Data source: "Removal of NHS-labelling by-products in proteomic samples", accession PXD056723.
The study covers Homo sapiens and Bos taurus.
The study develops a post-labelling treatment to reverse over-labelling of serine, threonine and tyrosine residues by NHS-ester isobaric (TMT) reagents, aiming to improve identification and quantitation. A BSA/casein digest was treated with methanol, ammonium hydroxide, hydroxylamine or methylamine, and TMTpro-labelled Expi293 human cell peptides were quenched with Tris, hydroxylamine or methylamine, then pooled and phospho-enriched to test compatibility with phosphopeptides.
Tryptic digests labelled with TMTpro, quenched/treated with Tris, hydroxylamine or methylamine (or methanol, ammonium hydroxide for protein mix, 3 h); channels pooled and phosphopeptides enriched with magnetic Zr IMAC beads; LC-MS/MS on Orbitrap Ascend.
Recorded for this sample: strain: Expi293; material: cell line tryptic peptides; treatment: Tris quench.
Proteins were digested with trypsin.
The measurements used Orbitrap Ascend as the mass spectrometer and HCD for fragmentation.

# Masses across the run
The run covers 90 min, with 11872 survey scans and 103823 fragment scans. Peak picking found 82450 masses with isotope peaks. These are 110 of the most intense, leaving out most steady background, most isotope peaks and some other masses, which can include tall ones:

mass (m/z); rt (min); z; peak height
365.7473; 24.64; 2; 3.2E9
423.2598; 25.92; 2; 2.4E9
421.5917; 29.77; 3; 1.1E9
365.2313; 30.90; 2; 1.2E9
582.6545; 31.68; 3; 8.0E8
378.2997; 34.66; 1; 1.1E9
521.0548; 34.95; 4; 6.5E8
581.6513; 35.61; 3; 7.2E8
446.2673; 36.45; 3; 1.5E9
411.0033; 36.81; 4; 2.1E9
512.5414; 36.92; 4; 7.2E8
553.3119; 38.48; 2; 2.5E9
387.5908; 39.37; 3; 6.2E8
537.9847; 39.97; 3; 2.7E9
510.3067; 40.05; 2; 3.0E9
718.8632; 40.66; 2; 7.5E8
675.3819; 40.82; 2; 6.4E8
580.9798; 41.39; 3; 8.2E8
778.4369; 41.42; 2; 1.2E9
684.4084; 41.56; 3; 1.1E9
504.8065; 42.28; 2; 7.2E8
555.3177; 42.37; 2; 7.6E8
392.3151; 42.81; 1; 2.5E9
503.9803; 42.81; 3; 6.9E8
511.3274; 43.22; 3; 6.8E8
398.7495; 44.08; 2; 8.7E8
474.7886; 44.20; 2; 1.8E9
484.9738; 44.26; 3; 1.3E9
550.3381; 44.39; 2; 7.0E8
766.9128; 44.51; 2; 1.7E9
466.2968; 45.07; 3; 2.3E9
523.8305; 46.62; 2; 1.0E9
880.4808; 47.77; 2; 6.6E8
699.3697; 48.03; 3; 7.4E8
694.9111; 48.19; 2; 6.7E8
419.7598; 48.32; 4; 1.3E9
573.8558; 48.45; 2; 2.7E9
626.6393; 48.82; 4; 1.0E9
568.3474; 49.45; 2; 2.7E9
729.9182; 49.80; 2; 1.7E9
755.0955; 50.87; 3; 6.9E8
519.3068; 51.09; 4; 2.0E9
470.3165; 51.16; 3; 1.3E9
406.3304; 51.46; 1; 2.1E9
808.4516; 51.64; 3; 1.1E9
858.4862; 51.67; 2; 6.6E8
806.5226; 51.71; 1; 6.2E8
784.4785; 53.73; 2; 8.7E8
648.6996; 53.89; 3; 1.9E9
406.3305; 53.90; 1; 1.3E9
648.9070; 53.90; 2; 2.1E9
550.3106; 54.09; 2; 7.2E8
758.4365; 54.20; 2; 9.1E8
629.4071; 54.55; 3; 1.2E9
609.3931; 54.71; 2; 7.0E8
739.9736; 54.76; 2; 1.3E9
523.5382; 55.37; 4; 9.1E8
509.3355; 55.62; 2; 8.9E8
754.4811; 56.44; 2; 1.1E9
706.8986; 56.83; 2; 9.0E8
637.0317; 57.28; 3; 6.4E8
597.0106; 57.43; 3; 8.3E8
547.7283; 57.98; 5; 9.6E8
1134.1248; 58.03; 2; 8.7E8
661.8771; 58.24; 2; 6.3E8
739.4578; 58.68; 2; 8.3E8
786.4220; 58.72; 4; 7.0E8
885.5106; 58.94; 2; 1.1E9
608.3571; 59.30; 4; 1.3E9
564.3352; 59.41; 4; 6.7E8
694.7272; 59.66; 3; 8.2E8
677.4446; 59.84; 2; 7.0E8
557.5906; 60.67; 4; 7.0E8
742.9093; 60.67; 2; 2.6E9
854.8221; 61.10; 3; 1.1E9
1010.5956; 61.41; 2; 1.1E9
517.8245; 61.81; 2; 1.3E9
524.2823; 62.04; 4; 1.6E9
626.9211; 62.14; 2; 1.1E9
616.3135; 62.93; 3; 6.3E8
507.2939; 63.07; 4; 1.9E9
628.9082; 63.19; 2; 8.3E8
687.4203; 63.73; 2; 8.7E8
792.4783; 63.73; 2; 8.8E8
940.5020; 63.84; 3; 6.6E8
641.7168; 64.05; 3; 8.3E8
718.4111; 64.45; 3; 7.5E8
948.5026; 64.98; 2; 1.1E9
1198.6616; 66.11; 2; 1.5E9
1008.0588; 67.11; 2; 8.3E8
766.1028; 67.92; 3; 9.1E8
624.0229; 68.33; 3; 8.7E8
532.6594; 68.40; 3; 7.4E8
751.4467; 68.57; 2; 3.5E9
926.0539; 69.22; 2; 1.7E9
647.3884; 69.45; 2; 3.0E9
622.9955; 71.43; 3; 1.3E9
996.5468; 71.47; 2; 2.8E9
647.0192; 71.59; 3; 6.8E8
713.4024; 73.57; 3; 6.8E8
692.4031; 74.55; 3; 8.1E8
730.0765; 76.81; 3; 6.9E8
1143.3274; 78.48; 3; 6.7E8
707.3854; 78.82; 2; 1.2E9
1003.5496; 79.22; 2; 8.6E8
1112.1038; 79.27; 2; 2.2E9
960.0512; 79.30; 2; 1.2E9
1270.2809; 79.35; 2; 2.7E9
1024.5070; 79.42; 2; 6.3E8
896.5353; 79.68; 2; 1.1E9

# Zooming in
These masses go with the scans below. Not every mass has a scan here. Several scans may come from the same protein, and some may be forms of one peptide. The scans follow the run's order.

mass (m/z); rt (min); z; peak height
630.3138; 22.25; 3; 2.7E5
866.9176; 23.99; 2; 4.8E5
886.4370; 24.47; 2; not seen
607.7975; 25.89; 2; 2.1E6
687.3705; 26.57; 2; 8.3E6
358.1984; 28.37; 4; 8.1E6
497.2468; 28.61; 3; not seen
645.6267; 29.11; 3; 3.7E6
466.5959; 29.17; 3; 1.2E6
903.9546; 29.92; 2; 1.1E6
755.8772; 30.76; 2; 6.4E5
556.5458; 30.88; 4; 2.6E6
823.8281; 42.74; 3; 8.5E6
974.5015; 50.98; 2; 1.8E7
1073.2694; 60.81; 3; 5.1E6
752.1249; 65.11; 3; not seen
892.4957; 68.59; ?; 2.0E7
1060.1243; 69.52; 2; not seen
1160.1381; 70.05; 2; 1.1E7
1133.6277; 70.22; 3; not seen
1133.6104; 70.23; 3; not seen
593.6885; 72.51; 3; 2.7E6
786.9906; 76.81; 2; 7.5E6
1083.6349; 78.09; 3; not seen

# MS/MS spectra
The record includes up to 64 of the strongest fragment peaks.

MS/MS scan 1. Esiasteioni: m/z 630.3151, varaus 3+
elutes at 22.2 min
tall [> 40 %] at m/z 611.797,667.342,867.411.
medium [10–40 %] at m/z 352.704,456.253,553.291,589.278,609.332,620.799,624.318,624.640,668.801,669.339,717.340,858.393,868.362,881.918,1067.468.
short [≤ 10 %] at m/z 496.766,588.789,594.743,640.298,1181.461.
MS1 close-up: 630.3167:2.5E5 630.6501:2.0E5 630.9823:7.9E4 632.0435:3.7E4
Best hit: [+304.2071]-RGGEASGTSDGGPPPSR (confidence 60%); or something unlisted (confidence 40%)
Source protein: Segment polarity protein dishevelled homolog DVL-2 (DVL2, O14641), if the peptide is right
Matched peaks: 611.80 (b10++); 667.34 (y7+); 624.32 (precursor-H2O+++); 624.64 (precursor-NH3+++); 717.34 (b13++); 456.25 (y4+); 352.70 (b4++); 640.30 (b11++)

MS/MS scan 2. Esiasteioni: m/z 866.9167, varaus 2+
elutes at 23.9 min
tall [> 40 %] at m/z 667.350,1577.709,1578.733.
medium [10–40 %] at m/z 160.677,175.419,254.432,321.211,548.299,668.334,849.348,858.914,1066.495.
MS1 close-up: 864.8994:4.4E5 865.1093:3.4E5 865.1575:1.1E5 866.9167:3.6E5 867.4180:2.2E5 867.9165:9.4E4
Best hit: [+304.2071]-GGEASGTSDGGPPPSR (confidence 60%); or something unlisted (confidence 40%)
Source protein: Segment polarity protein dishevelled homolog DVL-2 (DVL2, O14641), if the peptide is right
Matched peaks: 667.35 (y7+); 1066.50 (b9+); 548.30 (b3+)

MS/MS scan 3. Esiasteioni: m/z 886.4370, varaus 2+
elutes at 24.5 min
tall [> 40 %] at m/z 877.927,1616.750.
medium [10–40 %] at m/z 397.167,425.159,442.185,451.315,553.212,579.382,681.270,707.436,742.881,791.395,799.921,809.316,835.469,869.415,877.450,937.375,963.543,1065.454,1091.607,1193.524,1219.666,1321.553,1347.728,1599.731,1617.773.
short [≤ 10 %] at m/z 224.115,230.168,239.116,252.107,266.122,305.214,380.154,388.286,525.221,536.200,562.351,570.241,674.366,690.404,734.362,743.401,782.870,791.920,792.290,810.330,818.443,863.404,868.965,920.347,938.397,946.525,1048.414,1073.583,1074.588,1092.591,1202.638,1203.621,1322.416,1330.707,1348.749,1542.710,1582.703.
Best hit: [+42.0106]-MNHQQQQQQQK[+304.2071] (confidence 99%)
Source protein: Ubiquitin carboxyl-terminal hydrolase 7 (USP7, Q93009)
Matched peaks: 877.93 (precursor-NH3++); 553.21 (b4+); 451.32 (y1+); 1219.67 (y7+); 425.16 (b3+); 681.27 (b5+); 1091.61 (y6+); 963.54 (y5+); 579.38 (y2+); 1347.73 (y8+); 799.92 (y10++); 707.44 (y3+); 397.17 (a3+); 1065.45 (b8+); 877.45 (precursor-H2O++); 1321.55 (b10+); 1193.52 (b9+); 791.40 (y10-NH3++); 946.53 (y5-NH3+); 1202.64 (y7-NH3+); 1330.71 (y8-NH3+); 1074.59 (y6-NH3+); 536.20 (b4-NH3+); 690.40 (y3-NH3+); 525.22 (a4+); 252.11 (internal NH); 305.21 (whole tag); 562.35 (y2-NH3+); 224.12 (internal NH-CO); 266.12 (internal HQ); 674.37 (y8++); 1048.41 (b8-NH3+)

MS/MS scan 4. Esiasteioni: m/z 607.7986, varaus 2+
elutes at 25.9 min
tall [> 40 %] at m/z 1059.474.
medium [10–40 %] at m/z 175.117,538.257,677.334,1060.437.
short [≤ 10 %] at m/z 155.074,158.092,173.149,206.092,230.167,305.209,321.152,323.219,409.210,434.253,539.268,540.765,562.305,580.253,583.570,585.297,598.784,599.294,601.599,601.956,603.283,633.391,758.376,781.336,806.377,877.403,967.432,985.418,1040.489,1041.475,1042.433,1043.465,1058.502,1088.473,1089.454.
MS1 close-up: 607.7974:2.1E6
Best hit: [+304.2071]-EQDEAYR (confidence 99%)
Source protein: FAS-associated factor 1 (FAF1, Q9UNN5)
Matched peaks: 538.26 (y4+); 175.12 (y1+); 677.33 (b3+); 877.40 (b5+); 806.38 (b4+); 409.21 (y3+); 598.78 (precursor-H2O++); 434.25 (b1+); 781.34 (y6+); 158.09 (y1-NH3+); 321.15 (y2-NH3+); 305.21 (whole tag); 562.31 (b2+)

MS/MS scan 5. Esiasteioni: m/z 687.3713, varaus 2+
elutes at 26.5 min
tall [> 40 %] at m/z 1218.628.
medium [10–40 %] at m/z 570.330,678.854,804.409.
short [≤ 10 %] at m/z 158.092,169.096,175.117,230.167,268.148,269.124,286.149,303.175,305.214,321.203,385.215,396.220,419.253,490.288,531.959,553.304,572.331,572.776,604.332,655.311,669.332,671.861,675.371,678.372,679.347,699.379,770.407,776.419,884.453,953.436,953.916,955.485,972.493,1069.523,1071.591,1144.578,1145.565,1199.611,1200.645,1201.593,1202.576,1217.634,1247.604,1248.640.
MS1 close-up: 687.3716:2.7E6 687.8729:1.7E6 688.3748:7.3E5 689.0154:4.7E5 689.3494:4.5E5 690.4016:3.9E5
Best hit: [+304.2071]-NANAEPAVQR (confidence 99%)
Source protein: CD99 antigen (CD99, P14209)
Matched peaks: 570.33 (y5+); 804.41 (b5+); 678.85 (precursor-NH3++); 175.12 (y1+); 955.49 (y9+); 419.25 (b1+); 553.30 (y5-NH3+); 972.49 (b7+); 675.37 (b4+); 678.37 (precursor-H2O++); 884.45 (y8+); 490.29 (b2+); 286.15 (y2-NH3+); 604.33 (b3+); 1199.61 (b9+); 305.21 (whole tag); 776.42 (a5+); 770.41 (y7+); 303.18 (y2+); 385.22 (y3-NH3+); 158.09 (y1-NH3+); 396.22 (internal PAVQ); 699.38 (y6+)

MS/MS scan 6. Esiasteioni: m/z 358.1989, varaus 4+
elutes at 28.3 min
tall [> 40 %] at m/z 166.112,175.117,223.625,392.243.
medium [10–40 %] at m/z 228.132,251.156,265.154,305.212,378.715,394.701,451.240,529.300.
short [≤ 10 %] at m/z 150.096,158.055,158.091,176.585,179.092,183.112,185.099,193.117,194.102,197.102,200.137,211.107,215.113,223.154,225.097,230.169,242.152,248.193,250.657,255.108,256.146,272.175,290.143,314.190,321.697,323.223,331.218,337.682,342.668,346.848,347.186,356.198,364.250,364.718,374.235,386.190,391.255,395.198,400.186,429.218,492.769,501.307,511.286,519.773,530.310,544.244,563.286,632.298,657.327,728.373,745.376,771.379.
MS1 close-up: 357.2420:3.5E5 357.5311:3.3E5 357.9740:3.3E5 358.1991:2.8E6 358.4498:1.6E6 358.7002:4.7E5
Best hit: [+304.2071]-SHLNLDDRR (confidence 99%)
Source protein: Polynucleotide 5'-hydroxyl-kinase NOL9 (NOL9, Q5SY16)
Matched peaks: 223.63 (y3++); 166.11 (y2++); 392.24 (b1+); 175.12 (y1+); 529.30 (b2+); 451.24 (y7++); 394.70 (y6++); 265.15 (b2++); 378.72 (b4++); 228.13 (internal LN); 305.21 (whole tag); 200.14 (internal LN-CO); 215.11 (y3-NH3++); 364.25 (a1+); 331.22 (y2+); 501.31 (a2+); 511.29 (b2-H2O+); 544.24 (y4-NH3+); 314.19 (y2-NH3+); 386.19 (y6-NH3++); 429.22 (y3-NH3+); 337.68 (y5++); 158.09 (y1-NH3+); 771.38 (y6-NH3+); 519.77 (y8++); 321.70 (b3++); 347.19 (y8+++ M+1); 657.33 (y5-NH3+); 256.15 (b2-H2O++); 492.77 (b6++); 346.85 (y8+++)

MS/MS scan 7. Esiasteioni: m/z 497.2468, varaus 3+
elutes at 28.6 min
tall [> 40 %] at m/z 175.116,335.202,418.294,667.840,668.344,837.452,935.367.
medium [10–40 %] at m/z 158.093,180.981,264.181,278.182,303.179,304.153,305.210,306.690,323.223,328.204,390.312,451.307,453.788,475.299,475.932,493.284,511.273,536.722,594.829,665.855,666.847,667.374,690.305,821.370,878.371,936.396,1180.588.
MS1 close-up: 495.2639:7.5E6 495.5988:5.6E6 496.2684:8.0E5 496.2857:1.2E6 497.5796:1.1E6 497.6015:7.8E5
Best hit: [+304.2071]-LHGGMEQEER (confidence 99%)
Source protein: ATP-dependent DNA helicase DDX31 (DDX31, Q9H8H2)
Matched peaks: 418.29 (b1+); 935.37 (y8+); 175.12 (y1+); 335.20 (b4++); 305.21 (whole tag); 278.18 (b2++); 306.69 (b3++); 158.09 (y1-NH3+); 878.37 (y7+); 536.72 (y9++); 690.31 (y5+)

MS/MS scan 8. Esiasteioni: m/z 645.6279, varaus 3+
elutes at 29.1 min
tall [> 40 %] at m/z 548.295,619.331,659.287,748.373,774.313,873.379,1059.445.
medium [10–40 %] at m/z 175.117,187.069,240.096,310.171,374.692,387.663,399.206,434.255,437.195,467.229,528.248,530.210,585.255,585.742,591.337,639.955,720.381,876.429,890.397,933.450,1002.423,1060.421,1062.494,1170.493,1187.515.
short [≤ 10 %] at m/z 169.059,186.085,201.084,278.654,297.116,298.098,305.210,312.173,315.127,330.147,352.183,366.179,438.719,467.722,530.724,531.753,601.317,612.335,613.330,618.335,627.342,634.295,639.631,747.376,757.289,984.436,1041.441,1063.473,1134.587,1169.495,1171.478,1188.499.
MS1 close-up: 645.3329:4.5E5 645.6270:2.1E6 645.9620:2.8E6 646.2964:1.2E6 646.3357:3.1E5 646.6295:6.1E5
Best hit: [+304.2071]-ENAEQGEVDMESHR (confidence 99%)
Source protein: CD99 antigen (CD99, P14209)
Matched peaks: 748.37 (b4+); 774.31 (y6+); 619.33 (b3+); 1059.45 (y9+); 873.38 (y7+); 548.30 (b2+); 659.29 (y5+); 1062.49 (b7+); 399.21 (y3+); 175.12 (y1+); 876.43 (b5+); 434.26 (b1+); 1002.42 (y8+); 528.25 (y4+); 639.96 (precursor-NH3+++); 585.74 (y10-NH3++); 437.20 (y7++); 933.45 (b6+); 387.66 (y6++); 720.38 (a4+); 591.34 (a3+); 187.07 (internal GE); 315.13 (internal NAE); 312.17 (y2+); 186.09 (internal NA); 330.15 (y5++); 201.08 (internal AE); 305.21 (whole tag); 297.12 (internal NAE-H2O); 1041.44 (y9-H2O+); 757.29 (y6-NH3+); 1169.50 (y10-H2O+); 169.06 (internal GE-H2O); 601.32 (b3-H2O+)

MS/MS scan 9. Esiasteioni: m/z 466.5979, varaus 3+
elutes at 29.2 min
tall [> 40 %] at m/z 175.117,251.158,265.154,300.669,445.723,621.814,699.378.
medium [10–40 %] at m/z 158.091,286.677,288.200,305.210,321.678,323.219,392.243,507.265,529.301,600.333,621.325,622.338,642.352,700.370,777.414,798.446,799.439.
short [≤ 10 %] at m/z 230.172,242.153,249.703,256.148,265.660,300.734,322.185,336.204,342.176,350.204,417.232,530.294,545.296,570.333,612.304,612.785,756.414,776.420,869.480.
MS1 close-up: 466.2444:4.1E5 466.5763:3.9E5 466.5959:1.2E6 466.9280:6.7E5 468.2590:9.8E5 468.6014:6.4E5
Best hit: [+304.2071]-SHAVGPQEIR (confidence 99%)
Source protein: ATP-dependent DNA helicase DDX31 (DDX31, Q9H8H2)
Matched peaks: 265.15 (b2++); 699.38 (y6+); 300.67 (b3++); 175.12 (y1+); 798.45 (y7+); 392.24 (b1+); 529.30 (b2+); 642.35 (y5+); 288.20 (y2+); 600.33 (b3+); 321.68 (y5++); 305.21 (whole tag); 158.09 (y1-NH3+); 545.30 (y4+); 869.48 (y8+); 256.15 (b2-H2O++); 350.20 (b4++); 756.41 (b5+)

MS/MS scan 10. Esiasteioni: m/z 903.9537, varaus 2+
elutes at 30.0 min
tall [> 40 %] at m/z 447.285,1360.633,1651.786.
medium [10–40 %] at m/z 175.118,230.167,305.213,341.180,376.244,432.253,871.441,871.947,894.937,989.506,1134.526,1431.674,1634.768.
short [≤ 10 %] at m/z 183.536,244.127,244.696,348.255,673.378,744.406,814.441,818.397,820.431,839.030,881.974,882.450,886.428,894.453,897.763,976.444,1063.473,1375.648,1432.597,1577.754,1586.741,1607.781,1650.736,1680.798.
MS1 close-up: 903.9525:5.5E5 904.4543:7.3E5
Best hit: [+304.2071]-AAPEASGTPSSDAVSR (confidence 90%)
Source protein: Coronin-1A (CORO1A, P31146)
Matched peaks: 1360.63 (y14+); 447.29 (b2+); 376.24 (b1+); 432.25 (y4+); 1431.67 (y15+); 894.94 (precursor-H2O++); 1134.53 (y12+); 175.12 (y1+); 989.51 (b8+); 305.21 (whole tag); 818.40 (y8+); 673.38 (b4+); 348.26 (a1+); 1375.65 (b12+); 1063.47 (y11+); 976.44 (y10+); 744.41 (b5+)

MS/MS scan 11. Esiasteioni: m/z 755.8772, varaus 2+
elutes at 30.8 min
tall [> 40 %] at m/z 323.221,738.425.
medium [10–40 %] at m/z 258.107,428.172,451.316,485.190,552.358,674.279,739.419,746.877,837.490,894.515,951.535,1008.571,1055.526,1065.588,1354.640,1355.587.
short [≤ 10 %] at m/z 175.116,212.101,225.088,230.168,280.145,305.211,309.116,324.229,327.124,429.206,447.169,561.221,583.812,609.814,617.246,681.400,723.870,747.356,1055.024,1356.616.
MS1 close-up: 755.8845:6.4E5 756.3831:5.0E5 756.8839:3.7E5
Best hit: [+42.0106]-AGSSTGGGGVGETK[+304.2071] (confidence 99%)
Source protein: Segment polarity protein dishevelled homolog DVL-2 (DVL2, O14641)
Matched peaks: 738.43 (y4+); 552.36 (y2+); 1065.59 (y9+); 451.32 (y1+); 894.52 (y6+); 837.49 (y5+); 951.54 (y7+); 674.28 (b9+); 746.88 (precursor-H2O++); 258.11 (b3+); 485.19 (b6-H2O+); 1008.57 (y8+); 428.17 (b5-H2O+); 681.40 (y3+); 327.12 (b4-H2O+); 583.81 (y10++); 747.36 (precursor-NH3++); 305.21 (whole tag); 617.25 (b8+)

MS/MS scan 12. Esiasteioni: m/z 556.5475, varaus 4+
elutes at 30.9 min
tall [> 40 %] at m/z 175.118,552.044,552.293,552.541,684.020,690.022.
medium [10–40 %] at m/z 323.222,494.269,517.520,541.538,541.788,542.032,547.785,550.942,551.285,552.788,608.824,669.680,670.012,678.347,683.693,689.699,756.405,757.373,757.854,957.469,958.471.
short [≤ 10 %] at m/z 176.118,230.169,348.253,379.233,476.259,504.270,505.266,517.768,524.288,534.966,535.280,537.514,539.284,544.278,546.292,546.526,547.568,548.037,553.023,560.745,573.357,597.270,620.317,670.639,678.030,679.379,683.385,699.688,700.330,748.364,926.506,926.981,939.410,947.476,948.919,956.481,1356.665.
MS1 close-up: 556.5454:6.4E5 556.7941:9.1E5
Best hit: no peptide assigned

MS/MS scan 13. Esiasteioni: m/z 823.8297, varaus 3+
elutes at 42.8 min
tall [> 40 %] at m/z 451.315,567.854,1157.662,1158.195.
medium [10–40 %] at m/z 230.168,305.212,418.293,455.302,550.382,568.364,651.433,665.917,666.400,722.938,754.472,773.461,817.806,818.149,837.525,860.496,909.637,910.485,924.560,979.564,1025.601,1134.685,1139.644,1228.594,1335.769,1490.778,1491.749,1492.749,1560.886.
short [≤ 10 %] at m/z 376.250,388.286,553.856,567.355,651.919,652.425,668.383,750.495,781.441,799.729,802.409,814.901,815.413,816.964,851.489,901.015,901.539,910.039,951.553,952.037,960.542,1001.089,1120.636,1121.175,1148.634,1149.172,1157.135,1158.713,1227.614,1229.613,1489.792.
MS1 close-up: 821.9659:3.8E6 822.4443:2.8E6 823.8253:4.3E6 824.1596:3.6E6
Best hit: [+304.2071]-ATK[+304.2071]PQPVNTSSVTVK[+304.2071] (confidence 99%)
Source protein: Cytoskeleton-associated protein 2 (CKAP2, Q8WWK9)
Matched peaks: 451.32 (y1+); 567.85 (b5++); 651.43 (y3+); 665.92 (b7++); 818.15 (precursor-NH3+++); 455.30 (b3++); 1335.77 (y10+); 1139.64 (y8+); 305.21 (whole tag); 773.46 (b9++); 722.94 (b8++); 550.38 (y2+); 924.56 (y6+); 837.53 (y5+); 1560.89 (y12+); 860.50 (b11++); 1134.69 (b5+); 1025.60 (y7+); 376.25 (b1+); 750.50 (y4+); 816.96 (b10++); 960.54 (b13++); 951.55 (b13-H2O++); 910.04 (b12++); 901.02 (b12-H2O++); 851.49 (b11-H2O++); 1001.09 (b14-H2O++); 668.38 (y10++); 952.04 (b13-NH3++)

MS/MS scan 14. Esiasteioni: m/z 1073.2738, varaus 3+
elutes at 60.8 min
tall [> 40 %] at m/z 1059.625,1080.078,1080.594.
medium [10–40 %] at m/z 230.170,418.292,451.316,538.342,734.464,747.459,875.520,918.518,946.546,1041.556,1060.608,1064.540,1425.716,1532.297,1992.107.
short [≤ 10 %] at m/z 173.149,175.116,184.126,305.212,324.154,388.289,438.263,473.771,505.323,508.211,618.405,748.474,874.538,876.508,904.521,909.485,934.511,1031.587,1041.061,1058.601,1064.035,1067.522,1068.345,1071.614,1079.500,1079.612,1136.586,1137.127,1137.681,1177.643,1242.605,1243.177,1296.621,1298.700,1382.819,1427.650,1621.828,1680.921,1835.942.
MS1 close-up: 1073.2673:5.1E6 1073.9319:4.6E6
Best hit: [+304.2071]-LSLEQALPPEPK[+304.2071]EENAEPVSK[+304.2071] (confidence 99%)
Source protein: FAS-associated factor 1 (FAF1, Q9UNN5)
Matched peaks: 1080.08 (y14++); 1059.63 (b7+); 946.55 (b6+); 734.46 (y4+); 918.52 (y11++); 875.52 (b5+); 418.29 (b1+); 538.34 (y2+); 451.32 (y1+); 747.46 (b4+); 505.32 (b2+); 618.41 (b3+); 305.21 (whole tag); 1031.59 (y13++); 324.15 (internal PPE); 1177.64 (y8+)

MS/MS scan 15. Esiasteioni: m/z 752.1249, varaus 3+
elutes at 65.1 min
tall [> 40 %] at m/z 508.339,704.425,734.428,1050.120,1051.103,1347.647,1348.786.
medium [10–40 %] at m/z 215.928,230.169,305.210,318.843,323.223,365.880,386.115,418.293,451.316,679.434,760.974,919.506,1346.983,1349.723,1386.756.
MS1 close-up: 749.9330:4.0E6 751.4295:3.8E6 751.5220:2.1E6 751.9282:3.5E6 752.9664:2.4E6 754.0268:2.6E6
Best hit: [+304.2071]-IEIK[+304.2071]LSDIPEGK[+304.2071] (confidence 90%)
Source protein: Putative cytochrome b-c1 complex subunit Rieske-like protein 1 (UQCRFS1P1, P0C7P4) (or a close relative)
Matched peaks: 704.43 (b7++); 734.43 (y4+); 508.34 (y2+); 760.97 (b8++); 451.32 (y1+); 418.29 (b1+); 305.21 (whole tag)

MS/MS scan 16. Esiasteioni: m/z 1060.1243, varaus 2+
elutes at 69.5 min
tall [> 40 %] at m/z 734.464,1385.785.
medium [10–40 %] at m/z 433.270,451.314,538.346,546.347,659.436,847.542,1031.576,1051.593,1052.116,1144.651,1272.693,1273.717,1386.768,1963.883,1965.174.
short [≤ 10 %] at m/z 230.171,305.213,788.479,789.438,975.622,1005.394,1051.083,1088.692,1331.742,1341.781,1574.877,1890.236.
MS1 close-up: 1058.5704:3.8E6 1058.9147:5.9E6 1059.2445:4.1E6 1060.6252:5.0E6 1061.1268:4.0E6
Best hit: [+304.2071]-QILENELQIPVSK[+304.2071] (confidence 99%)
Source protein: FAS-associated factor 1 (FAF1, Q9UNN5)
Matched peaks: 734.46 (y4+); 1385.79 (b9+); 1272.69 (b8+); 451.31 (y1+); 433.27 (b1+); 546.35 (b2+); 1031.58 (b6+); 1051.59 (precursor-NH3++); 538.35 (y2+); 847.54 (y5+); 659.44 (b3+); 1144.65 (b7+); 788.48 (b4+); 1088.69 (y7+); 975.62 (y6+); 305.21 (whole tag)

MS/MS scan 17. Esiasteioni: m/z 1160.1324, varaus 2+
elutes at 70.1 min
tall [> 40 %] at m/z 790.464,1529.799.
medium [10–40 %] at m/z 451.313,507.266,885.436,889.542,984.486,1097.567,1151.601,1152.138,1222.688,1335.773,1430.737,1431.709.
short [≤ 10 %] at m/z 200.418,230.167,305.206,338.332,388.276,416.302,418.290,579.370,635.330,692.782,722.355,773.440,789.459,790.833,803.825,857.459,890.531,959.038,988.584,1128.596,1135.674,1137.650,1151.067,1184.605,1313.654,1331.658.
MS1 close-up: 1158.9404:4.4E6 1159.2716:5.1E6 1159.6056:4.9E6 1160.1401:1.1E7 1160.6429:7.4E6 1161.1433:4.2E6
Best hit: [+304.2071]-SDQSYVISFVVPNQK[+304.2071] (confidence 99%)
Source protein: Long-chain-fatty-acid--CoA ligase 4 (ACSL4, O60488)
Matched peaks: 790.46 (y4+); 1529.80 (b11+); 1430.74 (b10+); 1097.57 (b7+); 984.49 (b6+); 885.44 (b5+); 889.54 (y5+); 1151.60 (precursor-NH3++); 1222.69 (y8+); 507.27 (b2+); 451.31 (y1+); 1335.77 (y9+); 1313.65 (b9-H2O+); 1184.61 (b8+); 635.33 (b3+); 988.58 (y6+); 1331.66 (b9+); 1135.67 (y7+); 722.36 (b4+); 773.44 (y4-NH3+); 579.37 (y2+)

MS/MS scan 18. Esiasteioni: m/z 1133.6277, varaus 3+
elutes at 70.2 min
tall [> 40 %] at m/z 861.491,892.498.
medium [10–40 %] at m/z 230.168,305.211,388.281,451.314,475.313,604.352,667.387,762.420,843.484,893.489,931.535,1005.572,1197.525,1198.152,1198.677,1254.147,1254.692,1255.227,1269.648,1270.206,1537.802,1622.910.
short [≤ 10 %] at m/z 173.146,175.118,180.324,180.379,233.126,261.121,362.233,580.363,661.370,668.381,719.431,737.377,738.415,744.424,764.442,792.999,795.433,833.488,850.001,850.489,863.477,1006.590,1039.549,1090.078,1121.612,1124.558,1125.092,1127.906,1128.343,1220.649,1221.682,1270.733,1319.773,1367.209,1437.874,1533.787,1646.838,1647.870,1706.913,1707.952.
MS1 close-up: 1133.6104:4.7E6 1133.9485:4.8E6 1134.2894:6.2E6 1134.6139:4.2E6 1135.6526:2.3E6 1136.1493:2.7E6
Best hit: [+304.2071]-GIEGTVPYVTTDYNFK[+304.2071]LPGASEK[+304.2071] (confidence 90%)
Source protein: Polynucleotide 5'-hydroxyl-kinase NOL9 (NOL9, Q5SY16)
Matched peaks: 892.50 (y6+); 861.49 (b6+); 451.31 (y1+); 762.42 (b5+); 1005.57 (y7+); 931.54 (y11++); 604.35 (b3+); 305.21 (whole tag); 475.31 (b2+); 667.39 (y3+); 843.48 (b6-H2O+); 1537.80 (b12+); 1220.65 (b9+); 362.23 (b1+); 793.00 (y9++); 1437.87 (y8+); 738.42 (y4+); 795.43 (y5+); 719.43 (y8++); 1121.61 (b8+); 661.37 (b4+); 580.36 (y2+); 1090.08 (y14++); 233.13 (internal PY-CO); 850.00 (y10++); 1039.55 (y13++); 744.42 (b5-H2O+); 261.12 (internal PY)

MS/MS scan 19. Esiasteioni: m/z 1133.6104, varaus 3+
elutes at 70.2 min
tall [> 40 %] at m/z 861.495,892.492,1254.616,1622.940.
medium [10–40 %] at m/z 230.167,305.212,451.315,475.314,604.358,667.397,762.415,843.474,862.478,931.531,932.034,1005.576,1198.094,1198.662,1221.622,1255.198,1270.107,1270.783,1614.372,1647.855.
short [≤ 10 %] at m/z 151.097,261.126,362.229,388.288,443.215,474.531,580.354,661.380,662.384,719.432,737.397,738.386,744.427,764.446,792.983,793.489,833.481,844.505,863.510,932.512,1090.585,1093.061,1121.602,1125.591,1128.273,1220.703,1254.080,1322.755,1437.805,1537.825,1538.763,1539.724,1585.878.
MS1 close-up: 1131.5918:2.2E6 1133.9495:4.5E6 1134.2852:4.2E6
Same precursor as scan 18 and at about the same time. The peaks in common include that scan's y1+, y2+, y3+, y6+, y7+, y8++, y9++ and y11++.
Best hit: [+304.2071]-GIEGTVPYVTTDYNFK[+304.2071]LPGASEK[+304.2071] (confidence 99%)
Source protein: Polynucleotide 5'-hydroxyl-kinase NOL9 (NOL9, Q5SY16)
Matched peaks: 892.49 (y6+); 861.50 (b6+); 1005.58 (y7+); 762.42 (b5+); 451.32 (y1+); 932.03 (y11++ M+1); 604.36 (b3+); 931.53 (y11++); 667.40 (y3+); 305.21 (whole tag); 475.31 (b2+); 843.47 (b6-H2O+); 1220.70 (b9+); 793.49 (y9++ M+1); 1121.60 (b8+); 1537.83 (b12+); 580.35 (y2+); 719.43 (y8++); 362.23 (b1+); 744.43 (b5-H2O+); 661.38 (b4+); 792.98 (y9++)

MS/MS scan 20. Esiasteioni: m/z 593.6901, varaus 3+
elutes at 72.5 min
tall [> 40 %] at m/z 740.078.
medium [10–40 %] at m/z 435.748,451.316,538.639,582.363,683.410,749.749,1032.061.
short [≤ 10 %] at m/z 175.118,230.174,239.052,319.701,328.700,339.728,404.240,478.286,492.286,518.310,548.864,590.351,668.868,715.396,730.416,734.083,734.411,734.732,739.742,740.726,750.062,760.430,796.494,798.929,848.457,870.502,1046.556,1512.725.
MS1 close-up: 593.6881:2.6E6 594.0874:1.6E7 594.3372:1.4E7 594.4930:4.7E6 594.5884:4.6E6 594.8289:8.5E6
Best hit: [+304.2071]-HTIVDILTMK[+304.2071] (confidence 99%)
Source protein: Cytoskeleton-associated protein 2 (CKAP2, Q8WWK9)
Matched peaks: 435.75 (b5++); 683.41 (y3+); 451.32 (y1+); 582.36 (y2+); 796.49 (y4+); 870.50 (b5+); 590.35 (b8-H2O++); 319.70 (b3-H2O++); 328.70 (b3++)

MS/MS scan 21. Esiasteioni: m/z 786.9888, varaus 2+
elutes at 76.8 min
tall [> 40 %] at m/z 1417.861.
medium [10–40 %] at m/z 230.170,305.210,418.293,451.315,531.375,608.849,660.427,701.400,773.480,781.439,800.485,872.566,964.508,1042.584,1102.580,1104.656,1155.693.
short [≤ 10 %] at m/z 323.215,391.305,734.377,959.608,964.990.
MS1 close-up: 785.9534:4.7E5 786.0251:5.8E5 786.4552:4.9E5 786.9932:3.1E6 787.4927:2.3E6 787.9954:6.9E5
Best hit: [+304.2071]-LLEIVSYK[+304.2071] (confidence 99%)
Source protein: Ubiquitin carboxyl-terminal hydrolase 7 (USP7, Q93009)
Matched peaks: 451.32 (y1+); 418.29 (b1+); 660.43 (b3+); 701.40 (y3+); 1155.69 (y7+); 305.21 (whole tag); 872.57 (b5+); 800.49 (y4+); 1104.66 (b7-H2O+); 1042.58 (y6+); 531.38 (b2+); 959.61 (b6+)

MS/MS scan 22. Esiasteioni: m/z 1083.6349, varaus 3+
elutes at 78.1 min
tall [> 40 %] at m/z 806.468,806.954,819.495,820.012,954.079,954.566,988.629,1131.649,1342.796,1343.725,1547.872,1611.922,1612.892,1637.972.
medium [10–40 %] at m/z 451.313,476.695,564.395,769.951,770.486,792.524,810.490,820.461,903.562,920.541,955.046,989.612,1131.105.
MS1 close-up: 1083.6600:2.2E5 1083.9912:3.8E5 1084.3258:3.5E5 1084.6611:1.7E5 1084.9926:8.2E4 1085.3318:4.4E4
Best hit: [+304.2071]-GVAGALRPLVQATVPATPEQPVLDLK[+304.2071] (confidence 90%)
Source protein: Putative cytochrome b-c1 complex subunit Rieske-like protein 1 (UQCRFS1P1, P0C7P4) (or a close relative)
Matched peaks: 819.50 (b14++); 988.63 (y6+); 1611.92 (y12+); 806.47 (y12++); 1342.80 (y9+); 1637.97 (b14+); 954.08 (b17++); 564.40 (y2+); 451.31 (y1+); 903.56 (b16++); 792.52 (y4+); 810.49 (b14-H2O++)

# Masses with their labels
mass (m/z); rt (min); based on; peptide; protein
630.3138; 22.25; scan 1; [+304.2071]-RGGEASGTSDGGPPPSR (uncertain); DVL2, if the peptide is right
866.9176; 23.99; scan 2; [+304.2071]-GGEASGTSDGGPPPSR (uncertain); DVL2, if the peptide is right
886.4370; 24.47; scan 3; [+42.0106]-MNHQQQQQQQK[+304.2071]; USP7
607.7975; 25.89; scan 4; [+304.2071]-EQDEAYR; FAF1
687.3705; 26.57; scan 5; [+304.2071]-NANAEPAVQR; CD99
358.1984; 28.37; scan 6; [+304.2071]-SHLNLDDRR; NOL9
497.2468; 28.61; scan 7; [+304.2071]-LHGGMEQEER; DDX31
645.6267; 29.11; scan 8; [+304.2071]-ENAEQGEVDMESHR; CD99
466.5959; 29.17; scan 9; [+304.2071]-SHAVGPQEIR; DDX31
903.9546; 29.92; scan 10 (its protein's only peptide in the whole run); [+304.2071]-AAPEASGTPSSDAVSR; CORO1A (rests on one peptide)
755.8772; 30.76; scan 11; [+42.0106]-AGSSTGGGGVGETK[+304.2071]; DVL2
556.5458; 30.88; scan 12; unknown; -
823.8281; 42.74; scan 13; [+304.2071]-ATK[+304.2071]PQPVNTSSVTVK[+304.2071]; CKAP2
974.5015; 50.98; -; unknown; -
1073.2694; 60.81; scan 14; [+304.2071]-LSLEQALPPEPK[+304.2071]EENAEPVSK[+304.2071]; FAF1
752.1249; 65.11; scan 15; [+304.2071]-IEIK[+304.2071]LSDIPEGK[+304.2071]; UQCRFS1P1 (or a close relative)
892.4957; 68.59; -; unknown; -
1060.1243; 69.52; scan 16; [+304.2071]-QILENELQIPVSK[+304.2071]; FAF1
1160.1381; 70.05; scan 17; [+304.2071]-SDQSYVISFVVPNQK[+304.2071]; ACSL4
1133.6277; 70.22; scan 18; [+304.2071]-GIEGTVPYVTTDYNFK[+304.2071]LPGASEK[+304.2071]; NOL9
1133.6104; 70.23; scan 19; [+304.2071]-GIEGTVPYVTTDYNFK[+304.2071]LPGASEK[+304.2071]; NOL9
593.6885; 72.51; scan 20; [+304.2071]-HTIVDILTMK[+304.2071]; CKAP2
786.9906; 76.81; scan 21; [+304.2071]-LLEIVSYK[+304.2071]; USP7
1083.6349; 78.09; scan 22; [+304.2071]-GVAGALRPLVQATVPATPEQPVLDLK[+304.2071]; UQCRFS1P1 (or a close relative)

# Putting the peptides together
- Scans 3 and 21: 2 peptides of Ubiquitin carboxyl-terminal hydrolase 7 (USP7, Q93009). These scans cover residues 1-11 and 941-948 of its 1102 residues.
- Scans 4, 14 and 16: 3 peptides of FAS-associated factor 1 (FAF1, Q9UNN5). These scans cover residues 127-139, 510-516 and 555-575 of its 650 residues.
- Scans 5 and 8: 2 peptides of CD99 antigen (CD99, P14209). These scans cover residues 157-180 of its 185 residues.
- Scans 6, 18 and 19: 2 peptides of Polynucleotide 5'-hydroxyl-kinase NOL9 (NOL9, Q5SY16). These scans cover residues 201-209 and 655-677 of its 702 residues.
- Scans 7 and 9: 2 peptides of ATP-dependent DNA helicase DDX31 (DDX31, Q9H8H2). These scans cover residues 558-567 and 678-687 of its 851 residues.
- Scans 13 and 20: 2 peptides of Cytoskeleton-associated protein 2 (CKAP2, Q8WWK9). These scans cover residues 215-229 and 500-509 of its 683 residues.
- Scans 15 and 22: 2 peptides of Putative cytochrome b-c1 complex subunit Rieske-like protein 1 (UQCRFS1P1, P0C7P4). These scans cover residues 30-55 and 161-172 of its 283 residues. Each could also come from a close relative.